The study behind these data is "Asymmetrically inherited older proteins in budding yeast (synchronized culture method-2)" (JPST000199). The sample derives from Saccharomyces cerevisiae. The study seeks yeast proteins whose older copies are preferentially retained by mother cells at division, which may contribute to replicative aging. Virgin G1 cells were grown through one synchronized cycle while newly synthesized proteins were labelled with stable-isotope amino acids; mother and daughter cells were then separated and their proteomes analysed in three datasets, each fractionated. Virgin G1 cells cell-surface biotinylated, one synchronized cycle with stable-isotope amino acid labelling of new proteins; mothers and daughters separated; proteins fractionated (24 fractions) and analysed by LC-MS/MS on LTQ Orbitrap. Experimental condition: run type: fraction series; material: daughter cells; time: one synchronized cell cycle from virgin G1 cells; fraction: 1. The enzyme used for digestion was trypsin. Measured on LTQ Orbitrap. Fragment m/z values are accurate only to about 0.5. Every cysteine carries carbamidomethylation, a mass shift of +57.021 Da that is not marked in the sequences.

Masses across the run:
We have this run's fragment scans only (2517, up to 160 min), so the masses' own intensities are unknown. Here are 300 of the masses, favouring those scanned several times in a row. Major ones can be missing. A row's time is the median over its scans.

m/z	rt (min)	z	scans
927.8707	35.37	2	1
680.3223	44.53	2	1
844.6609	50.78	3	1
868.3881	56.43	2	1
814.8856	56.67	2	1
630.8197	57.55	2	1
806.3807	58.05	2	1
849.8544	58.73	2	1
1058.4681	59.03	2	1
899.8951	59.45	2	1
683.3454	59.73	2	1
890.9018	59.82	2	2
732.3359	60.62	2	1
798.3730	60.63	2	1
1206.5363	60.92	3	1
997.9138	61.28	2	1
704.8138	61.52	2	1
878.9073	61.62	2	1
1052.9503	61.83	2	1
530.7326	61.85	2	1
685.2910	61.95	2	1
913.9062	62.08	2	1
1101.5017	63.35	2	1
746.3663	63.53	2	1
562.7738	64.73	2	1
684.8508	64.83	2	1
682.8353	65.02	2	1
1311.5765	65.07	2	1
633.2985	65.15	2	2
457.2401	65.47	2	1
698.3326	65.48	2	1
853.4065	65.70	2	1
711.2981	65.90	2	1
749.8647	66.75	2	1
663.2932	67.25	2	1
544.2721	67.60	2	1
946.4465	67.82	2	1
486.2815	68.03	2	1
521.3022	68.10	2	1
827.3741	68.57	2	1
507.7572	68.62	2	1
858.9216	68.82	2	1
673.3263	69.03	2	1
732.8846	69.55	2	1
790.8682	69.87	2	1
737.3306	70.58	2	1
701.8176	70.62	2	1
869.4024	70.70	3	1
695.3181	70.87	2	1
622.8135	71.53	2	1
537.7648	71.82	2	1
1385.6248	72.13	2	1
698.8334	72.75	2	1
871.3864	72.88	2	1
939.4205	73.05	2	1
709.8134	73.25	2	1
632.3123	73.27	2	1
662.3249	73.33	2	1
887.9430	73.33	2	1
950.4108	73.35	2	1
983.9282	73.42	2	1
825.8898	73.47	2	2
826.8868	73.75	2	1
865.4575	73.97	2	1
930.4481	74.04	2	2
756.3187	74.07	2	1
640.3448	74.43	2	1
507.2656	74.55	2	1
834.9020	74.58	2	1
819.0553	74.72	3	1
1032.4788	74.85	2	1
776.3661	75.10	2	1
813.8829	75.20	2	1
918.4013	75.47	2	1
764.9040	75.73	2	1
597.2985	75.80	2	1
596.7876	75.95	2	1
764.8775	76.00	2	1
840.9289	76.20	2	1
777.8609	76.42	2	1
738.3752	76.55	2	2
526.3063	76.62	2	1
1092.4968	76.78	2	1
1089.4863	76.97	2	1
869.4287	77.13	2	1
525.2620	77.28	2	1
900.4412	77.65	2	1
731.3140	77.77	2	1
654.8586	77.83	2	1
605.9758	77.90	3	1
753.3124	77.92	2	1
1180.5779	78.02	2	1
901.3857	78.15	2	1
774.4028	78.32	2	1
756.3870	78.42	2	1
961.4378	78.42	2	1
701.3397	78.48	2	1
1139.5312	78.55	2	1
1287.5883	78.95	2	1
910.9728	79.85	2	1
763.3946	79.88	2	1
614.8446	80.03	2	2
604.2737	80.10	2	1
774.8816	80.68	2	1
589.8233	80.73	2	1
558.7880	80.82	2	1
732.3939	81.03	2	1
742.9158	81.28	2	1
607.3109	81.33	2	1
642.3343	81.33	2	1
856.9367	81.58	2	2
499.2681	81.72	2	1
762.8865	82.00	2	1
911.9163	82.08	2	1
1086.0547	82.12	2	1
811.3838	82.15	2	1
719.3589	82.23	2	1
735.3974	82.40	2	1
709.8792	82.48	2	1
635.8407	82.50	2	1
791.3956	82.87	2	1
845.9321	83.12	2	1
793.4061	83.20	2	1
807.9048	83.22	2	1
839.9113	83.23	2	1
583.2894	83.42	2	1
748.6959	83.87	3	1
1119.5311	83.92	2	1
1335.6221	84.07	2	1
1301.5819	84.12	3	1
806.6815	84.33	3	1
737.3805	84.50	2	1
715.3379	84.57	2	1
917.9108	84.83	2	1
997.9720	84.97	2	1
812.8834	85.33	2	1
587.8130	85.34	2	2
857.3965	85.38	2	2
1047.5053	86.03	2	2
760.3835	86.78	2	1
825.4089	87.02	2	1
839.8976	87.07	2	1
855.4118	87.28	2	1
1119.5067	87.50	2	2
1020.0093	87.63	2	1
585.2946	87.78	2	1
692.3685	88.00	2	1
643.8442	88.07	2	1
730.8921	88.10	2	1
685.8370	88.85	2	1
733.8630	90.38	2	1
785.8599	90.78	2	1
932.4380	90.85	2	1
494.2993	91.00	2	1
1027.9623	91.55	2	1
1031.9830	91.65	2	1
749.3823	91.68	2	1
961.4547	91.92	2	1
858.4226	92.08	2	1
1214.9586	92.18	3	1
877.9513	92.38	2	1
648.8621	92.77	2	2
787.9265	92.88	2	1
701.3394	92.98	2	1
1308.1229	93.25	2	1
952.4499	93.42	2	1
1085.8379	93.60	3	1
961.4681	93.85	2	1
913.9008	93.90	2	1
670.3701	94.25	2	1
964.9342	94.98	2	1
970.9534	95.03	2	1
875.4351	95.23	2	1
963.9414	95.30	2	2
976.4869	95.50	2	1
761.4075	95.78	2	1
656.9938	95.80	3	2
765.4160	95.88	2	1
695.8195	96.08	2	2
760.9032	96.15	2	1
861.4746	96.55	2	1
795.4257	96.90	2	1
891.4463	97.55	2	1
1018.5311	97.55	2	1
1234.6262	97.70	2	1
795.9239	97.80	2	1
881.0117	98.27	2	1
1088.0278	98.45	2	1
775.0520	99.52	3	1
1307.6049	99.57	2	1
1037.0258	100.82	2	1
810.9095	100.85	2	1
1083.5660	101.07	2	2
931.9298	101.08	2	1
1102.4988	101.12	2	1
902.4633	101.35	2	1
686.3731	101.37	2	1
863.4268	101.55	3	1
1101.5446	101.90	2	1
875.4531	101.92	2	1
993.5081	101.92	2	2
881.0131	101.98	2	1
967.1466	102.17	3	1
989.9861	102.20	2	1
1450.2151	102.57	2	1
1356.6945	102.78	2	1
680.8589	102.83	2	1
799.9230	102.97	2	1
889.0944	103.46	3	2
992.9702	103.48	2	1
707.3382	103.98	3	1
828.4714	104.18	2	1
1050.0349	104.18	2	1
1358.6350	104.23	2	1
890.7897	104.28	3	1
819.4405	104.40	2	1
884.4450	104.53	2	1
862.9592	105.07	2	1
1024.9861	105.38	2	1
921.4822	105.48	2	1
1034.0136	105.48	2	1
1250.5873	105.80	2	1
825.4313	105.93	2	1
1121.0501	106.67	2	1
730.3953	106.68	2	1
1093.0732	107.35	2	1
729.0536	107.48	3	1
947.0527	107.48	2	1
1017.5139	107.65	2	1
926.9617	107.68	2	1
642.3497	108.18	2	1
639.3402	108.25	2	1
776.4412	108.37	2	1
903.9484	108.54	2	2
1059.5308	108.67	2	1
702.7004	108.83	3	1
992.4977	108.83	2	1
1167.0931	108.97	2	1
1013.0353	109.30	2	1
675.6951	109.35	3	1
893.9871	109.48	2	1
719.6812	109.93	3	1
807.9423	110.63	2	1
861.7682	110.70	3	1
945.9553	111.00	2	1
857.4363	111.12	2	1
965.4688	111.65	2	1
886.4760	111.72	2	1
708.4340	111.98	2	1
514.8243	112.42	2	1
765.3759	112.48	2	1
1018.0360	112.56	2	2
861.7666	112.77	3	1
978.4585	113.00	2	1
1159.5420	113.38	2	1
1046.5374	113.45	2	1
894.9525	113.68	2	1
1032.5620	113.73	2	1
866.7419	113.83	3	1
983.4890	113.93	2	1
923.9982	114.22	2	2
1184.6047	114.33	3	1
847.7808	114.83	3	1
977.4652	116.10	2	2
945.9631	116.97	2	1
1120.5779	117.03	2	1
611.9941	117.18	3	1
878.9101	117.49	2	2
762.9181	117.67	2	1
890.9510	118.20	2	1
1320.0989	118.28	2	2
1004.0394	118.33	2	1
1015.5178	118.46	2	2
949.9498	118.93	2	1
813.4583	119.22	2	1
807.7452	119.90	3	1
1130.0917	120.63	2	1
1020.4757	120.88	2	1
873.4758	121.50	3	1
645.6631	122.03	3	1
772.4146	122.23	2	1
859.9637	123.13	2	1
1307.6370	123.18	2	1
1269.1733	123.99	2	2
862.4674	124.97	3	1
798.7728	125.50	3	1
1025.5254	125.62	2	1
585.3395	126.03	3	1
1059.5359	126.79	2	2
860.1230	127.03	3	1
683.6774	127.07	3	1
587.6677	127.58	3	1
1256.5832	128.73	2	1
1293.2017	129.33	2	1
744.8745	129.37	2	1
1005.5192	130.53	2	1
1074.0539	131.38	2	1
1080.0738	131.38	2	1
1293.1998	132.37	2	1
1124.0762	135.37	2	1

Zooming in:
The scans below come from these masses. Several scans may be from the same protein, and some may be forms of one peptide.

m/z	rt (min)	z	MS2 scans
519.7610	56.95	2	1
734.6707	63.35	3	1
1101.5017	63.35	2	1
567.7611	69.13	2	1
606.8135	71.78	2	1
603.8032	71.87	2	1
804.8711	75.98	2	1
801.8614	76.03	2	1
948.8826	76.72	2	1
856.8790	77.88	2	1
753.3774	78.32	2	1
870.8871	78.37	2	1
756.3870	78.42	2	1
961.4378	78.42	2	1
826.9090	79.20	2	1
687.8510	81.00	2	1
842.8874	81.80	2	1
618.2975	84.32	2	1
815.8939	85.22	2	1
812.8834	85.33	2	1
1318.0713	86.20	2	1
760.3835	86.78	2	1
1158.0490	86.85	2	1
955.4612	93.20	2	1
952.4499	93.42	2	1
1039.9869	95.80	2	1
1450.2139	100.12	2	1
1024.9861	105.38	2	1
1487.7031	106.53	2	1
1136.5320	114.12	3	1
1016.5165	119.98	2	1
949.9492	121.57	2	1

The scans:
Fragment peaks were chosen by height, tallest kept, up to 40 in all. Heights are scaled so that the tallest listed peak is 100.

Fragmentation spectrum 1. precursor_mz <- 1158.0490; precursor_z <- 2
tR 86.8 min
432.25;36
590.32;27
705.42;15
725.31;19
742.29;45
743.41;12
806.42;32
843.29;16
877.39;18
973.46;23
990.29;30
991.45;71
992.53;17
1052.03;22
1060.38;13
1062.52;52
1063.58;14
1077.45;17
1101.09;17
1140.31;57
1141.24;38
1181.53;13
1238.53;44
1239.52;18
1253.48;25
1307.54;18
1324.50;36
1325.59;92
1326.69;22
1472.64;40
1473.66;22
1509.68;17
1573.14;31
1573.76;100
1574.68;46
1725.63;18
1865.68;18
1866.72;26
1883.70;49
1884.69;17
Potential peptides:
1. DPMGNNITFSGLANATDSAPTSK(+6) (prob. 90%)
From: ATP-dependent 6-phosphofructokinase subunit alpha (PFK1, P16861)
Interpreted peaks: y12+ (1181.53), y13+ (1238.53), y14+ (1325.59), y15+ (1472.64), y16+ (1573.76), y21++ (1052.03), b7+ (742.29), b8+ (843.29), b9+ (990.29), b10+ (1077.45), y14-H2O+ (1307.54), b7-NH3+ (725.31), b9-NH3+ (973.46), b10-NH3+ (1060.38), b7+ isotope (743.41), y13+ isotope (1239.52), y14+ isotope (1326.69), y15+ isotope (1473.66), y16+ isotope (1574.68)

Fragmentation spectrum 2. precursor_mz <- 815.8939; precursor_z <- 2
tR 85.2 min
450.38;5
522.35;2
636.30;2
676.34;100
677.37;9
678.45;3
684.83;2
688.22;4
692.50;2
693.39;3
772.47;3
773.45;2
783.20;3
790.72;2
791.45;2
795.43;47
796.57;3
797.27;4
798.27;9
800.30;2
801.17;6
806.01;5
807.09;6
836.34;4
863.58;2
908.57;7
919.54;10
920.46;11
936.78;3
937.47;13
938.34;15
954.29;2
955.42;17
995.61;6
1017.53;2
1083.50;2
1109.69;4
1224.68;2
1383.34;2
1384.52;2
Potential peptides:
1. FDGSDNSILPEGAFR(+6) (prob. 75%)
2. another sequence or form (prob. 25%)
From: Ribosome quality control complex subunit 2 (RQC2, Q12532), if the peptide is right
Interpreted peaks: y7+ (795.43), y8+ (908.57), y9+ (995.61), y10+ (1109.69), y11+ (1224.68), y13++ (684.83), b6+ (636.30), b8+ (836.34), y13-H2O++ (676.34), parent-H2O++ (807.09), y7+ isotope (796.57)

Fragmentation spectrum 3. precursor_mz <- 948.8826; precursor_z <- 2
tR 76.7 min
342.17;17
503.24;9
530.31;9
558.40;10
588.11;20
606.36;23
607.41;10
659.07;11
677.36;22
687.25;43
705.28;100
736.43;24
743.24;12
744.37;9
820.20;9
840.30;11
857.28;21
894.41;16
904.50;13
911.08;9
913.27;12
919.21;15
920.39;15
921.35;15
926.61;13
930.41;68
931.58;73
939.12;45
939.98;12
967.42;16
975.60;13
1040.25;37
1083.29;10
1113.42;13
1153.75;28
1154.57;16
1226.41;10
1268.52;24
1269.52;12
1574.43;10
Potential peptides:
1. VIACAIDNPEACEMCSG (prob. 90%)
From: Ribonucleoside-diphosphate reductase large chain 1 (RNR1, P21524)
Interpreted peaks: y9+ (1040.25), b8+ (857.28), b10+ (1083.29), b14+ (1574.43), b8-NH3+ (840.30), y6+ or b7+ (743.24)

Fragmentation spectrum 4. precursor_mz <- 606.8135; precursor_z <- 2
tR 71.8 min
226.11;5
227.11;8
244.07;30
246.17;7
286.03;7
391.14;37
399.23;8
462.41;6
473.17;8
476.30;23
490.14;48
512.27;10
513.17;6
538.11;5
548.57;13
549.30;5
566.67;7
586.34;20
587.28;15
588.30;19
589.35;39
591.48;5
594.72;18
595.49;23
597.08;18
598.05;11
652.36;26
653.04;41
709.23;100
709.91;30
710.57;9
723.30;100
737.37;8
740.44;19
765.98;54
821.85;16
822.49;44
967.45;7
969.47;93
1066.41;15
Potential peptides:
1. DQFVLQDDVK(+6) (prob. 85%)
2. another sequence or form (prob. 15%)
From: Eukaryotic translation initiation factor 3 subunit B (PRT1, P06103)
Interpreted peaks: y6+ (723.30), y7+ (822.49), y8+ (969.47), y9++ (549.30), b2+ (244.07), b3+ (391.14), b4+ (490.14), y8-H2O++ (476.30), b2-H2O+ (226.11), b2-NH3+ (227.11), b4-NH3+ (473.17), b5-NH3+ (586.34)

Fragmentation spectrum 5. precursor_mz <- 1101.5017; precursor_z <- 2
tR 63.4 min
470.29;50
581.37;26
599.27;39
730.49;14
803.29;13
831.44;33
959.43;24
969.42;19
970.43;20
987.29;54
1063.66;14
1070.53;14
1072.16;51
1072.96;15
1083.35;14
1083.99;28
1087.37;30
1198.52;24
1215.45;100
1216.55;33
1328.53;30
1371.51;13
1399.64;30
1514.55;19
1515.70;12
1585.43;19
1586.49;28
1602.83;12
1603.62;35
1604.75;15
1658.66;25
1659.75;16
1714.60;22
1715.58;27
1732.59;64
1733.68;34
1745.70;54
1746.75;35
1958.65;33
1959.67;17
Potential peptides:
1. NDQVSGSDAIQQQTMEPEPK (prob. 99%)
From: Protein HBT1 (HBT1, Q07653)
Interpreted peaks: y4+ (470.29), y5+ (599.27), y7+ (831.44), y8+ (959.43), y9+ (1087.37), y10+ (1215.45), y11+ (1328.53), y12+ (1399.64), y13+ (1514.55), y15+ (1658.66), y16+ (1745.70), b8+ (803.29), b10+ (987.29), b13+ (1371.51), b15+ (1603.62), b16+ (1732.59), b18+ (1958.65), y10-NH3+ (1198.52), b10-H2O+ (969.42), b10-NH3+ (970.43), b15-NH3+ (1586.49), b16-H2O+ (1714.60), b16-NH3+ (1715.58), y10+ isotope (1216.55), y13+ isotope (1515.70), b15+ isotope (1604.75), y15+ isotope (1659.75), b16+ isotope (1733.68), y16+ isotope (1746.75), b18+ isotope (1959.67)

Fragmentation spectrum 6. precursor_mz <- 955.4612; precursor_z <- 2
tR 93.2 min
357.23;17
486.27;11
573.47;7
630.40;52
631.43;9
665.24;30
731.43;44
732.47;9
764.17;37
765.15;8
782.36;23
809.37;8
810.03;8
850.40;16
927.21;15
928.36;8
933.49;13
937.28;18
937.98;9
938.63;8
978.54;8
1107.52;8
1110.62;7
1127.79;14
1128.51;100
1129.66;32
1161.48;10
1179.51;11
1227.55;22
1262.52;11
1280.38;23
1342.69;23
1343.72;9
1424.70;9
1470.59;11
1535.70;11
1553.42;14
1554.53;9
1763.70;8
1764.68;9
Potential peptides:
1. EYFQDVYDLTGSEPIK(+6) (prob. 90%)
From: Fatty acid synthase subunit beta (FAS1, P07149)
Interpreted peaks: y8+ (850.40), y10+ (1128.51), y11+ (1227.55), y12+ (1342.69), y13+ (1470.59), y14++ (809.37), b6+ (782.36), y10-H2O+ (1110.62), y15-NH3+ (1763.70), b5-H2O+ (665.24), b6-H2O+ (764.17), b7-H2O+ (927.21), y10+ isotope (1129.66), y12+ isotope (1343.72), y15-NH3+ isotope (1764.68)

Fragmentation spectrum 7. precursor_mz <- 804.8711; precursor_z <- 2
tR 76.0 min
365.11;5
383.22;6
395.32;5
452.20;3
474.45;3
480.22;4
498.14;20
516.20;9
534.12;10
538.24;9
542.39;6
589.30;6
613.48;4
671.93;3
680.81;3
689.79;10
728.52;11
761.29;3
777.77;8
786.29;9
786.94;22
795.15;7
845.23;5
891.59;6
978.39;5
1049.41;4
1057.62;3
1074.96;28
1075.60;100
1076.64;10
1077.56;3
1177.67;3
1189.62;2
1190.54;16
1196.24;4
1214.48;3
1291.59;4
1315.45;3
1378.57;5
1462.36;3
Potential peptides:
1. ETSTDPSYDAFLEK(+6) (prob. 99%)
From: Cofilin (COF1, Q03048)
Interpreted peaks: y3+ (395.32), y4+ (542.39), y5+ (613.48), y6+ (728.52), y7+ (891.59), y9+ (1075.60), y9++ (538.24), y10+ (1190.54), y11+ (1291.59), y12+ (1378.57), y12++ (689.79), b5+ (534.12), b11+ (1214.48), y9-H2O+ (1057.62), b5-H2O+ (516.20), b10-H2O+ (1049.41), y9+ isotope (1076.64)

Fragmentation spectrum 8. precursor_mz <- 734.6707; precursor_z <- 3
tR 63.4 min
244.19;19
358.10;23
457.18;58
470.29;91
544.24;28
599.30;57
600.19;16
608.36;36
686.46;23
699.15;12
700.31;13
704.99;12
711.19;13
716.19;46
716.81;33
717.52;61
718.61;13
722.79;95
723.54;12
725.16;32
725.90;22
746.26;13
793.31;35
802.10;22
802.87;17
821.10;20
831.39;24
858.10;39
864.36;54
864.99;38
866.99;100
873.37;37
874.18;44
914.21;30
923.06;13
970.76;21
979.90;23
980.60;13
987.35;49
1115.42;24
The same neutral mass as scan 5, in a different charge state and at about the same time. Shared peaks include that scan's y4+, y5+ and y7+.
Potential peptides:
1. NDQVSGSDAIQQQTMEPEPK (prob. 99%)
From: Protein HBT1 (HBT1, Q07653)
Interpreted peaks: y2+ (244.19), y4+ (470.29), y5+ (599.30), y7+ (831.39), y10++ (608.36), y12++ (700.31), y16++ (873.37), y17++ (923.06), b3+ (358.10), b4+ (457.18), b5+ (544.24), b11+ (1115.42), b13++ (686.46), b16++ (866.99), b18++ (979.90), y15-H2O++ (821.10), b15-H2O++ (793.31), b16-H2O++ (858.10), b10+ or y18++ (987.35), y5+ isotope (600.19)

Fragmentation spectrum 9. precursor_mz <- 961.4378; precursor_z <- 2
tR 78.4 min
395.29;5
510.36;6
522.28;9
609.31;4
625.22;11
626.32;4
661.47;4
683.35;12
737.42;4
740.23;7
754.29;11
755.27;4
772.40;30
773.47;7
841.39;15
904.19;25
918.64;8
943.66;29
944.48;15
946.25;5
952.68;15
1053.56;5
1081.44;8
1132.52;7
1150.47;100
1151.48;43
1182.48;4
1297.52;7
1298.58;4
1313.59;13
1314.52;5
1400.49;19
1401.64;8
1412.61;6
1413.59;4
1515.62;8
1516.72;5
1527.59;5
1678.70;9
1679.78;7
Potential peptides:
1. DKYDSYPVLTDDDTFK (prob. 99%)
From: Trehalose synthase complex regulatory subunit TSL1 (TSL1, P38427)
Interpreted peaks: y3+ (395.29), y4+ (510.36), y5+ (625.22), y6+ (740.23), y7+ (841.39), y10+ (1150.47), y11+ (1313.59), y12+ (1400.49), y13+ (1515.62), y14+ (1678.70), y15++ (904.19), b4+ (522.28), b5+ (609.31), b6+ (772.40), b9+ (1081.44), b10+ (1182.48), b11+ (1297.52), b12+ (1412.61), b13+ (1527.59), y10-H2O+ (1132.52), b6-H2O+ (754.29), parent-H2O++ (952.68), y5+ isotope (626.32), b6+ isotope (773.47), y10+ isotope (1151.48), b11+ isotope (1298.58), y11+ isotope (1314.52), y12+ isotope (1401.64), b12+ isotope (1413.59), y13+ isotope (1516.72), y14+ isotope (1679.78)

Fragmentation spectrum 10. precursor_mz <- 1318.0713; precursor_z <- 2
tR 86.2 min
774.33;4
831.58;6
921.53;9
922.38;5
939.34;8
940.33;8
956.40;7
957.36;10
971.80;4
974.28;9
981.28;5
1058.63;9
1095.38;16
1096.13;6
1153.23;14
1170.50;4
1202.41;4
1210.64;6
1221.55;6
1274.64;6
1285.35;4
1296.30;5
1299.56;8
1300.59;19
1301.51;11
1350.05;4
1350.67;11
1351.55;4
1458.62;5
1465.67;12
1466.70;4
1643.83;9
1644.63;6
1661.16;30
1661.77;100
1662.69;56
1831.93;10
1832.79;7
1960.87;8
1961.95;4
Potential peptides:
1. TNDDNDEGIPVDEYHFCQYLGK(+6) (prob. 99%)
From: Glucan 1,3-beta-glucosidase I/II (EXG1, P23776)
Interpreted peaks: y6+ (774.33), y7+ (921.53), y8+ (1058.63), y9+ (1221.55), y10+ (1350.67), y11+ (1465.67), y13+ (1661.77), y13++ (831.58), y15+ (1831.93), y16+ (1960.87), y16++ (981.28), y18++ (1095.38), y19++ (1153.23), y20++ (1210.64), b9+ (974.28), b11+ (1170.50), y13-H2O+ (1643.83), b9-H2O+ (956.40), b9-NH3+ (957.36), y7+ isotope (922.38), y10+ isotope (1351.55), y11+ isotope (1466.70), y13-H2O+ isotope (1644.63), y13+ isotope (1662.69), y15+ isotope (1832.79), y16+ isotope (1961.95)

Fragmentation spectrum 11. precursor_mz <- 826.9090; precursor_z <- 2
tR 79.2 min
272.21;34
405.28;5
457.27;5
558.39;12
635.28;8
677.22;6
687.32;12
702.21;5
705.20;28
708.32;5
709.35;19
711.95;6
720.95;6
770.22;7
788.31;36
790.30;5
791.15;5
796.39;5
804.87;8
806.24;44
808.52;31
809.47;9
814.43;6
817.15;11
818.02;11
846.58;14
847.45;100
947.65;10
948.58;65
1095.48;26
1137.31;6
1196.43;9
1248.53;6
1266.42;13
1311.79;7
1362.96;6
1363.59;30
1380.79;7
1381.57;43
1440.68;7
Potential peptides:
1. IVEDTFTPDLEDPR(+6) (prob. 99%)
From: Pre-rRNA-processing protein ESF1 (ESF1, Q06344)
Interpreted peaks: y5+ (635.28), y7+ (847.45), y8+ (948.58), y9+ (1095.48), y10+ (1196.43), y11+ (1311.79), y12+ (1440.68), y12++ (720.95), y13++ (770.22), b4+ (457.27), b5+ (558.39), b6+ (705.20), b7+ (806.24), y12-H2O++ (711.95), b6-H2O+ (687.32), b7-H2O+ (788.31), a6+ (677.22)

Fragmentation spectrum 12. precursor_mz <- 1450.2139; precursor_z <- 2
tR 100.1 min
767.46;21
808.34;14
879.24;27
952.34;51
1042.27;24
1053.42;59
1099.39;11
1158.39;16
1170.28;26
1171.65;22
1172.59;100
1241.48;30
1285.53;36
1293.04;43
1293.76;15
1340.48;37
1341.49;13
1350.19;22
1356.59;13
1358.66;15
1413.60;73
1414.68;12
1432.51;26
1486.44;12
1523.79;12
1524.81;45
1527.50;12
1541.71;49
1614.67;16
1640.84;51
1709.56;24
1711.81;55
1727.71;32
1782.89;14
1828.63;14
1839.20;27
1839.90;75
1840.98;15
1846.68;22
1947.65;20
Potential peptides: none found

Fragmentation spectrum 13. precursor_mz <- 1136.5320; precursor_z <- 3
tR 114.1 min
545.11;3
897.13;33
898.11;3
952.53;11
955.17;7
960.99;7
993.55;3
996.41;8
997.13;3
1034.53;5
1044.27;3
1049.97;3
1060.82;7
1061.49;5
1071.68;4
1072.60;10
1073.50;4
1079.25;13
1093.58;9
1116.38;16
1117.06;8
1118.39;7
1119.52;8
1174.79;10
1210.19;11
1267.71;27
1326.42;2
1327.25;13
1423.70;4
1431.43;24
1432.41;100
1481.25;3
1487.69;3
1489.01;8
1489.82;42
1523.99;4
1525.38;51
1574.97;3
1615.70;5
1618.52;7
Potential peptides:
1. SSSAVLKNTVHSNGQYNPTNETSGTRMQDQR (prob. 45%)
2. another sequence or form (prob. 55%)
From: Bud site selection protein 9 (BUD9, P53226), if the peptide is right
Interpreted peaks: y25++ (1432.41), y26++ (1489.01), b6+ (545.11), b19++ (993.55), y9-NH3+ (1061.49), y29-H2O+++ or b30-H2O+++ (1072.60)

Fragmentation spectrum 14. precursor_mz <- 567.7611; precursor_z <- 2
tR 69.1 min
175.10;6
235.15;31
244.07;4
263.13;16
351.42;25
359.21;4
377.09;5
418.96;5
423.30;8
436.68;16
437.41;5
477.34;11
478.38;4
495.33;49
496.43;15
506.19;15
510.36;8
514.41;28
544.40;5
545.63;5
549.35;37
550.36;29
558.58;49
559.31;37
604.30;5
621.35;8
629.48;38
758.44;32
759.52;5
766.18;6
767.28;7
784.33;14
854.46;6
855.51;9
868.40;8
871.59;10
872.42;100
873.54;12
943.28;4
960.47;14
Potential peptides:
1. DFNEDYGLR(+6) (prob. 99%)
From: ADP-ribosylation factor guanine nucleotide-exchange factor SEC7 (SEC7, P11075)
Interpreted peaks: y3+ (351.42), y4+ (514.41), y5+ (629.48), y6+ (758.44), y7+ (872.42), y7++ (436.68), y8++ (510.36), b2+ (263.13), b3+ (377.09), b4+ (506.19), b5+ (621.35), b6+ (784.33), y7-H2O+ (854.46), y7-NH3+ (855.51), b3-H2O+ (359.21), b5-NH3+ (604.30), b6-H2O+ (766.18), b6-NH3+ (767.28), a2+ (235.15), parent-H2O++ (558.58), y6+ isotope (759.52), y7+ isotope (873.54)

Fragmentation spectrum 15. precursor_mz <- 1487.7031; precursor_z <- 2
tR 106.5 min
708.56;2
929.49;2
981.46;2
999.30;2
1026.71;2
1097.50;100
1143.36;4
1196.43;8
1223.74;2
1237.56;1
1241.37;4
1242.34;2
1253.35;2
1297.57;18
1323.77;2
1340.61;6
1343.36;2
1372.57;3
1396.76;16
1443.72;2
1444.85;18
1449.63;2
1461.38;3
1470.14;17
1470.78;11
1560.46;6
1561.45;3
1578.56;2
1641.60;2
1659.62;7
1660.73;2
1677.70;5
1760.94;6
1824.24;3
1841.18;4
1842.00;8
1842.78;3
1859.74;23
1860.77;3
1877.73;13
Potential peptides:
1. ETAENYLGTTVNDAVVTVPAYFNDSQR (prob. 90%)
From: Heat shock protein SSA3 (SSA3, P09435)
Interpreted peaks: y7+ (929.49), y9+ (1097.50), y10+ (1196.43), y11+ (1297.57), y12+ (1396.76), y25++ (1372.57), b15+ (1578.56), b16+ (1677.70), b18+ (1877.73), b16-H2O+ (1659.62), b17-H2O+ (1760.94), b18-H2O+ (1859.74)

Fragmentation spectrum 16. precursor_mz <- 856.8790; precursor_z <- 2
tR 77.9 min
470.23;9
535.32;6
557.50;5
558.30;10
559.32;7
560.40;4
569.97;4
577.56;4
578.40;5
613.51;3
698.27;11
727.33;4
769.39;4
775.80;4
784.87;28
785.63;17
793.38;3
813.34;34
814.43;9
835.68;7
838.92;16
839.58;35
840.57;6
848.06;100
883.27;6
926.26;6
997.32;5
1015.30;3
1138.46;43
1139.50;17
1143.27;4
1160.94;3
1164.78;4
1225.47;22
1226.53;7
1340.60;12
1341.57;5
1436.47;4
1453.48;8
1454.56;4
Potential peptides:
1. QMIDSPDIDYMQEK (prob. 99%)
From: Nuclear migration protein NUM1 (NUM1, Q00402)
Interpreted peaks: y4+ (535.32), y5+ (698.27), y6+ (813.34), y7+ (926.26), y9+ (1138.46), y9++ (569.97), y10+ (1225.47), y10++ (613.51), y11+ (1340.60), y12+ (1453.48), y12++ (727.33), b9+ (1015.30), y12-NH3+ (1436.47), b4-H2O+ (470.23), b5-NH3+ (558.30), b7-H2O+ (769.39), b8-NH3+ (883.27), b9-H2O+ (997.32), parent-H2O++ (848.06), y6+ isotope (814.43), y9+ isotope (1139.50), y10+ isotope (1226.53), y11+ isotope (1341.57), y12+ isotope (1454.56)

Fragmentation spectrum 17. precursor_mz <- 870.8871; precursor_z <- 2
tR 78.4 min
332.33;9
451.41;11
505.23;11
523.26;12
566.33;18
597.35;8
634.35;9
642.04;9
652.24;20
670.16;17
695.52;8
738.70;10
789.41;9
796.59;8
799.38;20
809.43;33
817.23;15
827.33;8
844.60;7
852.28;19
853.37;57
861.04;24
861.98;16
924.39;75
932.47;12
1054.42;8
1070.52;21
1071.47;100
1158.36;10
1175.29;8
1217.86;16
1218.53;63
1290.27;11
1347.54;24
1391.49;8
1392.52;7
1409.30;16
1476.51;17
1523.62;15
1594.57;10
Potential peptides:
1. YTEEFFDNEDLNAK(+6) (prob. 99%)
From: Alpha-1,2-mannosyltransferase MNN2 (MNN2, P38069)
Interpreted peaks: y4+ (451.41), y5+ (566.33), y6+ (695.52), y7+ (809.43), y8+ (924.39), y9+ (1071.47), y10+ (1218.53), y11+ (1347.54), y12+ (1476.51), y12++ (738.70), b4+ (523.26), b5+ (670.16), b6+ (817.23), b7+ (932.47), b9+ (1175.29), b10+ (1290.27), y9-NH3+ (1054.42), b4-H2O+ (505.23), b5-H2O+ (652.24), b6-H2O+ (799.38), b9-NH3+ (1158.36), a5+ (642.04), y13++ or a6+ (789.41)

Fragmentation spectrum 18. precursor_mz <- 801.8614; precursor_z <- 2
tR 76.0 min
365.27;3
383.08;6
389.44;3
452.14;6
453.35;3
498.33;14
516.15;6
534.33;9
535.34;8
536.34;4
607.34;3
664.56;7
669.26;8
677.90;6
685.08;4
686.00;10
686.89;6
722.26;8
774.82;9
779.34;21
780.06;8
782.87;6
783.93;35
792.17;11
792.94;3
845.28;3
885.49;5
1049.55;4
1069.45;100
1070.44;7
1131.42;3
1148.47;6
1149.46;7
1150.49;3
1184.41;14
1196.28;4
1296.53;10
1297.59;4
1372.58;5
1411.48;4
Relative to scan 7, this peptide measures about 6.02 Da lighter. The peaks in common include that scan's b5+. Shifted by that mass: scan 7's y5+ to 607.34, y6+ to 722.26, y7+ to 885.49, y9+ to 1069.45, y10+ to 1184.41.
Potential peptides:
1. ETSTDPSYDAFLEK (prob. 99%)
From: Cofilin (COF1, Q03048)
Interpreted peaks: y5+ (607.34), y6+ (722.26), y7+ (885.49), y9+ (1069.45), y10+ (1184.41), y12+ (1372.58), b5+ (534.33), b5-H2O+ (516.15), b11-H2O+ (1196.28), y9+ isotope (1070.44)

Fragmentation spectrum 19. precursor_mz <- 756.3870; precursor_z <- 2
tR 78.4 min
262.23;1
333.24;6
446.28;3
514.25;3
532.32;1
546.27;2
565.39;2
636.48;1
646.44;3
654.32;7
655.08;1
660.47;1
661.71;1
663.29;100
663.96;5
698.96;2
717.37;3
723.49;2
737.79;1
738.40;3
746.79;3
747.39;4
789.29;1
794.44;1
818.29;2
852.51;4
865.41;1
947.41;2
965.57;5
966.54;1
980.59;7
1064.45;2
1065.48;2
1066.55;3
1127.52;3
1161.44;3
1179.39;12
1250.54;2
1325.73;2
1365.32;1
Potential peptides:
1. DAPTFQESALIADK(+6) (prob. 99%)
From: ATP synthase subunit gamma, mitochondrial (ATP3, P38077)
Interpreted peaks: y5+ (565.39), y6+ (636.48), y7+ (723.49), y8+ (852.51), y9+ (980.59), y10+ (1127.52), y12++ (663.29), y13++ (698.96), b5+ (532.32), b9+ (947.41), b5-H2O+ (514.25), parent-H2O++ (747.39)

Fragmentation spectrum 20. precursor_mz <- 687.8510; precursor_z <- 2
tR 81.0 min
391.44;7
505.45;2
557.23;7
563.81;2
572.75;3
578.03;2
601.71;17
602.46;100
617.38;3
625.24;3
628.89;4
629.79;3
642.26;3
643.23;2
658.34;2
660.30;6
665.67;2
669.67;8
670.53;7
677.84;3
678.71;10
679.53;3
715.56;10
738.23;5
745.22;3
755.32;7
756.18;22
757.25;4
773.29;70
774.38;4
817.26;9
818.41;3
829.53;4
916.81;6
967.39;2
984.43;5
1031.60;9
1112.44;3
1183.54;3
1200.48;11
Potential peptides:
1. DDIDSNIPNPLR(+6) (prob. 99%)
From: Vacuolar transporter chaperone 3 complex subunit 3 (VTC3, Q02725)
Interpreted peaks: y3+ (391.44), y4+ (505.45), y5+ (602.46), y6+ (715.56), y7+ (829.53), y9+ (1031.60), b6+ (660.30), b7+ (773.29), b9+ (984.43), b6-H2O+ (642.26), b7-H2O+ (755.32), b9-NH3+ (967.39), parent-H2O++ (678.71), b7+ isotope (774.38)

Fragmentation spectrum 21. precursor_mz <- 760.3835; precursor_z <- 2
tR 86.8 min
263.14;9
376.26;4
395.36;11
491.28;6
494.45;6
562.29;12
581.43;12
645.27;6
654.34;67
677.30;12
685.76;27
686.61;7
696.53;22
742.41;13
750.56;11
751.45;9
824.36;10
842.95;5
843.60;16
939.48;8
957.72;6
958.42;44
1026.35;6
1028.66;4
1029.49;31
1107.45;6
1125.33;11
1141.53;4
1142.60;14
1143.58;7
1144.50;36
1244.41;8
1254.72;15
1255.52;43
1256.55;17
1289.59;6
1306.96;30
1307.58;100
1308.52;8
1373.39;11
Potential peptides:
1. IVYDADFDSVLEK(+6) (prob. 99%)
From: Clustered mitochondria protein 1 (CLU1, Q03690)
Interpreted peaks: y3+ (395.36), y4+ (494.45), y5+ (581.43), y6+ (696.53), y7+ (843.60), y8+ (958.42), y9+ (1029.49), y10+ (1144.50), y11+ (1307.58), y11++ (654.34), b3+ (376.26), b4+ (491.28), b5+ (562.29), b6+ (677.30), b7+ (824.36), b8+ (939.48), b9+ (1026.35), y11-H2O+ (1289.59), y11-H2O++ (645.27), b10-H2O+ (1107.45), y11+ isotope (1308.52)

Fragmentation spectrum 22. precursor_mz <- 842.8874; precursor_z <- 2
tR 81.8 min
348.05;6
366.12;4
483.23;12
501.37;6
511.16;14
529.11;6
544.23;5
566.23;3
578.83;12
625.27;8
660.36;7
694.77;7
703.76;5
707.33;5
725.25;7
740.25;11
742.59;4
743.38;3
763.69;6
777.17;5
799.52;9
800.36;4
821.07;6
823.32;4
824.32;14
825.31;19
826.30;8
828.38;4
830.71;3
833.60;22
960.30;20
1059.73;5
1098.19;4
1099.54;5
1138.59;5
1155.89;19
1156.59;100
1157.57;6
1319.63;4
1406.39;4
Potential peptides:
1. YDSYPVLTDDDTFK(+6) (prob. 90%)
From: Trehalose synthase complex regulatory subunit TSL1 (TSL1, P38427)
Interpreted peaks: y8+ (960.30), y10+ (1156.59), y10++ (578.83), y11+ (1319.63), y11++ (660.36), y12++ (703.76), b3+ (366.12), b4+ (529.11), b6+ (725.25), y10-H2O+ (1138.59), b3-H2O+ (348.05), b4-H2O+ (511.16), b6-H2O+ (707.33), parent-H2O++ (833.60), y10+ isotope (1157.57)

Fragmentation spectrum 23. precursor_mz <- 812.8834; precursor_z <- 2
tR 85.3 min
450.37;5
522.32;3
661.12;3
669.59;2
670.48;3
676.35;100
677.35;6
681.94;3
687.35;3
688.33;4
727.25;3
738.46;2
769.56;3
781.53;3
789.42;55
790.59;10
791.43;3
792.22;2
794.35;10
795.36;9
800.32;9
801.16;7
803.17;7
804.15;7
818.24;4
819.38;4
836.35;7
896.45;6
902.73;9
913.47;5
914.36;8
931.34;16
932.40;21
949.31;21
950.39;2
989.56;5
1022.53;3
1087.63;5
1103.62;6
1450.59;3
Potential peptides:
1. FDGSDNSILPEGAFR (prob. 99%)
From: Ribosome quality control complex subunit 2 (RQC2, Q12532)
Interpreted peaks: y4+ (450.37), y6+ (676.35), y7+ (789.42), y9+ (989.56), y10+ (1103.62), y13++ (681.94), b5+ (522.32), b8+ (836.35), b9+ (949.31), b14+ (1450.59), b8-NH3+ (819.38), b9-H2O+ (931.34), b9-NH3+ (932.40), y6+ isotope (677.35), y7+ isotope (790.59), b9+ isotope (950.39)

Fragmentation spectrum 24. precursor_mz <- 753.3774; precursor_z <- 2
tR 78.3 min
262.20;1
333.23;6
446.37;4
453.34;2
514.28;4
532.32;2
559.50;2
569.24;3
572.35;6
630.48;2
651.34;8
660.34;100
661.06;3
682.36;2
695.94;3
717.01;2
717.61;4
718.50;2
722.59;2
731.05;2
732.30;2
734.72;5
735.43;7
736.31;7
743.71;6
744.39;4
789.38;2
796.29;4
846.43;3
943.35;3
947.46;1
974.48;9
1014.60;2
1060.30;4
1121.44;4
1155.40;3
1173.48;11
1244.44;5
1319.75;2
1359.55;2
Against scan 19, this peptide measures about 6.02 Da lighter. Recurring here: scan 19's b9+. Moved by the same mass: that scan's y5+ to 559.50, y6+ to 630.48, y8+ to 846.43, y9+ to 974.48, y10+ to 1121.44.
Potential peptides:
1. DAPTFQESALIADK (prob. 99%)
From: ATP synthase subunit gamma, mitochondrial (ATP3, P38077)
Interpreted peaks: y2+ (262.20), y3+ (333.23), y4+ (446.37), y5+ (559.50), y6+ (630.48), y8+ (846.43), y9+ (974.48), y10+ (1121.44), y12+ (1319.75), y13++ (695.94), b6+ (660.34), b7+ (789.38), b9+ (947.46), b10+ (1060.30), b11+ (1173.48), b12+ (1244.44), b13+ (1359.55), y12-H2O++ (651.34), b5-H2O+ (514.28), b11-H2O+ (1155.40), parent-H2O++ (744.39)

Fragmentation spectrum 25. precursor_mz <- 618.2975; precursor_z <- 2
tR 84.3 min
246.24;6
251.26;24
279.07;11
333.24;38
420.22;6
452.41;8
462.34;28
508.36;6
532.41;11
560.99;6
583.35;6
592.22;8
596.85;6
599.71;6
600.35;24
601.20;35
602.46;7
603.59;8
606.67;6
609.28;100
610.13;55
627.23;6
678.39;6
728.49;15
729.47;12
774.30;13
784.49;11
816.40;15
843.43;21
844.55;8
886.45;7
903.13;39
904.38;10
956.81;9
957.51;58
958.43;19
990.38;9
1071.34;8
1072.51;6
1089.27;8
Potential peptides:
1. DYNDLFESVK(+6) (prob. 50%)
2. another sequence or form (prob. 50%)
From: Nuclear migration protein NUM1 (NUM1, Q00402), if the peptide is right
Interpreted peaks: y6+ (728.49), y7+ (843.43), y8+ (957.51), y9++ (560.99), b2+ (279.07), b4+ (508.36), a2+ (251.26), parent-H2O++ (609.28), y7+ isotope (844.55), y8+ isotope (958.43)

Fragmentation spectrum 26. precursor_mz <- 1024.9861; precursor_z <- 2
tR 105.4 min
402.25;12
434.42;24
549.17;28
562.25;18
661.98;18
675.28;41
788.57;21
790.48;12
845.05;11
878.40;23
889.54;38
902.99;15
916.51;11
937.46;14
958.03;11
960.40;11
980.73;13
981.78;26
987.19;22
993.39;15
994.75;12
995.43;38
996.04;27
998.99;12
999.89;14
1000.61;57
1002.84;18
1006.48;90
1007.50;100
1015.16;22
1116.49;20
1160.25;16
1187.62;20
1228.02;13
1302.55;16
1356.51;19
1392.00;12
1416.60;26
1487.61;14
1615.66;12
Potential peptides:
1. LMECVNDAVQTLLQGDDK (prob. 99%)
From: Chromatin structure-remodeling complex protein RSC8 (RSC8, P43609)
Interpreted peaks: y5+ (562.25), y6+ (675.28), y7+ (788.57), y8+ (889.54), y10+ (1116.49), y11+ (1187.62), y12+ (1302.55), y13+ (1416.60), y16++ (902.99), b10+ (1160.25), b13+ (1487.61), b14+ (1615.66), b8-NH3+ (916.51), b12-H2O+ (1356.51)

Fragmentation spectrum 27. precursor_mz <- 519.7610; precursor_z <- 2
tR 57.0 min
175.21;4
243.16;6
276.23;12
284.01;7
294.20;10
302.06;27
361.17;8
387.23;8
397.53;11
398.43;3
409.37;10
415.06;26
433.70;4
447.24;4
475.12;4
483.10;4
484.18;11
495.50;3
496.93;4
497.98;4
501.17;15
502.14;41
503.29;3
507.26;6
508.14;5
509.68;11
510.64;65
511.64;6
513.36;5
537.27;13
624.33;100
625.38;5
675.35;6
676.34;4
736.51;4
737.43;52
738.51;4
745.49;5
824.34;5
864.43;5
Potential peptides:
1. DGEISQDLR(+6) (prob. 99%)
From: Bifunctional purine biosynthesis protein ADE16 (ADE16, P54113)
Interpreted peaks: y2+ (294.20), y3+ (409.37), y4+ (537.27), y5+ (624.33), y6+ (737.43), y7++ (433.70), b3+ (302.06), b4+ (415.06), b5+ (502.14), y2-H2O+ (276.23), b3-H2O+ (284.01), b5-H2O+ (484.18), a4+ (387.23), parent-H2O++ (510.64), b5+ isotope (503.29), y5+ isotope (625.38), y6+ isotope (738.51)

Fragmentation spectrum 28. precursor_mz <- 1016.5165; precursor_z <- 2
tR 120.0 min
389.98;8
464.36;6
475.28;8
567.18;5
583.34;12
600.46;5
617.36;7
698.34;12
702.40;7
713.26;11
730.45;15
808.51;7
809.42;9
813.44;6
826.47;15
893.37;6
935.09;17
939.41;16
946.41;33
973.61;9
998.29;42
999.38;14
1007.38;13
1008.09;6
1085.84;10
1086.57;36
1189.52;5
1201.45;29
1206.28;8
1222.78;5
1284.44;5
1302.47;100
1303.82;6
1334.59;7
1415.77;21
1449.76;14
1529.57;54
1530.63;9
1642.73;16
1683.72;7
Potential peptides: no confident match

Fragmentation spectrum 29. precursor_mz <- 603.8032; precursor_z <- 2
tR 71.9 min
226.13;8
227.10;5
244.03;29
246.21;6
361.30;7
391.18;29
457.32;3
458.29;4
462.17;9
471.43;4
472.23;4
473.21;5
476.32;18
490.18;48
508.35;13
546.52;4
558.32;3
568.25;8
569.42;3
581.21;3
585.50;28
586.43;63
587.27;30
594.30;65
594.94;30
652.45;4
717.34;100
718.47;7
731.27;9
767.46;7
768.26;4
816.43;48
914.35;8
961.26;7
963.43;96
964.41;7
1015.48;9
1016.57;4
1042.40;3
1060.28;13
Against scan 4, the neutral mass is about 6.02 Da lighter. Recurring here: that scan's b2+, b3+ and b4+. Shifted by that mass, divided by the ion's charge: that scan's y6+ to 717.34, y7+ to 816.43, y8+ to 963.43, y9++ to 546.52.
Potential peptides:
1. DQFVLQDDVK (prob. 99%)
From: Eukaryotic translation initiation factor 3 subunit B (PRT1, P06103)
Interpreted peaks: y2+ (246.21), y3+ (361.30), y4+ (476.32), y6+ (717.34), y7+ (816.43), y8+ (963.43), y9++ (546.52), b2+ (244.03), b3+ (391.18), b4+ (490.18), b6+ (731.27), b8+ (961.26), b9+ (1060.28), y4-H2O+ (458.29), b2-H2O+ (226.13), b4-H2O+ (472.23), b4-NH3+ (473.21), b9-H2O+ (1042.40), a4+ (462.17), parent-H2O++ (594.30), y6+ isotope (718.47), y8+ isotope (964.41)

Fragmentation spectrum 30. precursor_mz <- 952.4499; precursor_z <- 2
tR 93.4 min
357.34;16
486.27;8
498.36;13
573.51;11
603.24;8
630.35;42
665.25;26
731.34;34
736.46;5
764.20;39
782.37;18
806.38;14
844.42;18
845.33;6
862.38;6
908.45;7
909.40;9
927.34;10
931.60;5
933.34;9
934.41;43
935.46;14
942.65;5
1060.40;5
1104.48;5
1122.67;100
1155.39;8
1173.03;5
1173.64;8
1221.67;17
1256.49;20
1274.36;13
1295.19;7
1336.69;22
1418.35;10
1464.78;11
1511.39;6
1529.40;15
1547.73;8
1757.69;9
Relative to scan 6, this peptide measures about 6.02 Da lighter. The peaks in common include scan 6's b6+. Shifted by that mass: scan 6's y8+ to 844.42, y10+ to 1122.67, y11+ to 1221.67, y12+ to 1336.69, y13+ to 1464.78.
Potential peptides:
1. EYFQDVYDLTGSEPIK (prob. 99%)
From: Fatty acid synthase subunit beta (FAS1, P07149)
Interpreted peaks: y3+ (357.34), y4+ (486.27), y5+ (573.51), y6+ (630.35), y7+ (731.34), y8+ (844.42), y10+ (1122.67), y11+ (1221.67), y12+ (1336.69), y13+ (1464.78), y14++ (806.38), b6+ (782.37), b8+ (1060.40), b9+ (1173.64), b10+ (1274.36), b12+ (1418.35), b13+ (1547.73), b15+ (1757.69), y9-NH3+ (942.65), y10-H2O+ (1104.48), b5-H2O+ (665.25), b6-H2O+ (764.20), b7-H2O+ (927.34), b9-H2O+ (1155.39), b10-H2O+ (1256.49), y8+ isotope (845.33)

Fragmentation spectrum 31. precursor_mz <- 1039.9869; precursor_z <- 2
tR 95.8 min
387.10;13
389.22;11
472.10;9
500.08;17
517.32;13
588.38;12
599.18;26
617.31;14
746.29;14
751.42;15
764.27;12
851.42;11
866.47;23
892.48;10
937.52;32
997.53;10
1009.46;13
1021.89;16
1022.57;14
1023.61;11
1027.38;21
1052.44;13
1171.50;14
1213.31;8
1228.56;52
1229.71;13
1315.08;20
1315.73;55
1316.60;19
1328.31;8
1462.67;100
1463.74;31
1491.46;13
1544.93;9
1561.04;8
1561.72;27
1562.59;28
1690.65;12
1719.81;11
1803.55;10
Potential peptides:
1. ECDIVFSGLDADYAGAIEK(+6) (prob. 90%)
From: Aspartate-semialdehyde dehydrogenase (HOM2, P13663)
Interpreted peaks: y9++ (472.10), y11+ (1171.50), y12+ (1228.56), y13+ (1315.73), y14+ (1462.67), y15+ (1561.72), b5+ (617.31), b6+ (764.27), b7+ (851.42), b3-H2O+ (387.10), b4-H2O+ (500.08), b5-H2O+ (599.18), b6-H2O+ (746.29), y12+ isotope (1229.71), y13+ isotope (1316.60), y14+ isotope (1463.74), y15+ isotope (1562.59)

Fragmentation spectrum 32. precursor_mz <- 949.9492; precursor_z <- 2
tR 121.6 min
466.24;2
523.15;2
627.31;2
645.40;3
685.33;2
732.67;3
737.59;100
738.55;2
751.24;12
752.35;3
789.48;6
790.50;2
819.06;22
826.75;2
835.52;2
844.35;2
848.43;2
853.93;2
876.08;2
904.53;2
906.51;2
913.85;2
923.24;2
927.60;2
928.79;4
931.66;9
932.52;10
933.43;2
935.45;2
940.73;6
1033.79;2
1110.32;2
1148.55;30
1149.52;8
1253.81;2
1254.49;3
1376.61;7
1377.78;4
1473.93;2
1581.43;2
Potential peptides:
1. FDYPPMPFDGFLFGSR(+6) (prob. 99%)
From: Fatty acid synthase subunit beta (FAS1, P07149)
Interpreted peaks: y7+ (789.48), y8+ (904.53), y10+ (1148.55), y12+ (1376.61), y13++ (737.59), y14++ (819.06), b6+ (751.24), b6+ isotope (752.35), y7+ isotope (790.50), y12+ isotope (1377.78)

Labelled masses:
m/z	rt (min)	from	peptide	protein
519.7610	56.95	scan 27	DGEISQDLR(+6)	ADE16
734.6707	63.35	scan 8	NDQVSGSDAIQQQTMEPEPK	HBT1
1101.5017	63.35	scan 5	NDQVSGSDAIQQQTMEPEPK	HBT1
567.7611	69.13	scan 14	DFNEDYGLR(+6)	SEC7
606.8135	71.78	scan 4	DQFVLQDDVK(+6)	PRT1
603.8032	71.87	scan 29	DQFVLQDDVK	PRT1
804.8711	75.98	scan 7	ETSTDPSYDAFLEK(+6)	COF1
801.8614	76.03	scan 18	ETSTDPSYDAFLEK	COF1
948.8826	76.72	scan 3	VIACAIDNPEACEMCSG	RNR1
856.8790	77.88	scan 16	QMIDSPDIDYMQEK	NUM1
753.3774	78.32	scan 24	DAPTFQESALIADK	ATP3
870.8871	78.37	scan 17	YTEEFFDNEDLNAK(+6)	MNN2
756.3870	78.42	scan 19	DAPTFQESALIADK(+6)	ATP3
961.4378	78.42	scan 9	DKYDSYPVLTDDDTFK	TSL1
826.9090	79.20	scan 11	IVEDTFTPDLEDPR(+6)	ESF1
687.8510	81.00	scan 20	DDIDSNIPNPLR(+6)	VTC3
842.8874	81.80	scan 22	YDSYPVLTDDDTFK(+6)	TSL1
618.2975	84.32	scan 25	DYNDLFESVK(+6) (uncertain)	NUM1, if the peptide is right
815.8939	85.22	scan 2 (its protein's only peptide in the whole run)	FDGSDNSILPEGAFR(+6) (uncertain)	RQC2, if the peptide is right (rests on one peptide)
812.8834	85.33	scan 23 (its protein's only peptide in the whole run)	FDGSDNSILPEGAFR	RQC2 (rests on one peptide)
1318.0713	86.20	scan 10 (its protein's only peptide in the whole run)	TNDDNDEGIPVDEYHFCQYLGK(+6)	EXG1 (rests on one peptide)
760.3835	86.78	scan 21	IVYDADFDSVLEK(+6)	CLU1
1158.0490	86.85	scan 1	DPMGNNITFSGLANATDSAPTSK(+6)	PFK1
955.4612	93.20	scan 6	EYFQDVYDLTGSEPIK(+6)	FAS1
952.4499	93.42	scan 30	EYFQDVYDLTGSEPIK	FAS1
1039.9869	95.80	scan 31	ECDIVFSGLDADYAGAIEK(+6)	HOM2
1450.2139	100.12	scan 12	unknown	-
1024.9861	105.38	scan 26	LMECVNDAVQTLLQGDDK	RSC8
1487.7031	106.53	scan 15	ETAENYLGTTVNDAVVTVPAYFNDSQR	SSA3
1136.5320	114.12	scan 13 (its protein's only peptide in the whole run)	SSSAVLKNTVHSNGQYNPTNETSGTRMQDQR (only a guess)	BUD9, if the peptide is right (rests on one peptide)
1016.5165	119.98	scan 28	unknown	-
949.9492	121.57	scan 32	FDYPPMPFDGFLFGSR(+6)	FAS1

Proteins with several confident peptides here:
- Scans 6, 30 and 32: 2 peptides of Fatty acid synthase subunit beta (FAS1, P07149). These scans cover residues 789-804 and 2024-2039 of its 2051 residues.
- Scans 9 and 22: 2 peptides of Trehalose synthase complex regulatory subunit TSL1 (TSL1, P38427). These scans cover residues 403-418 of its 1098 residues.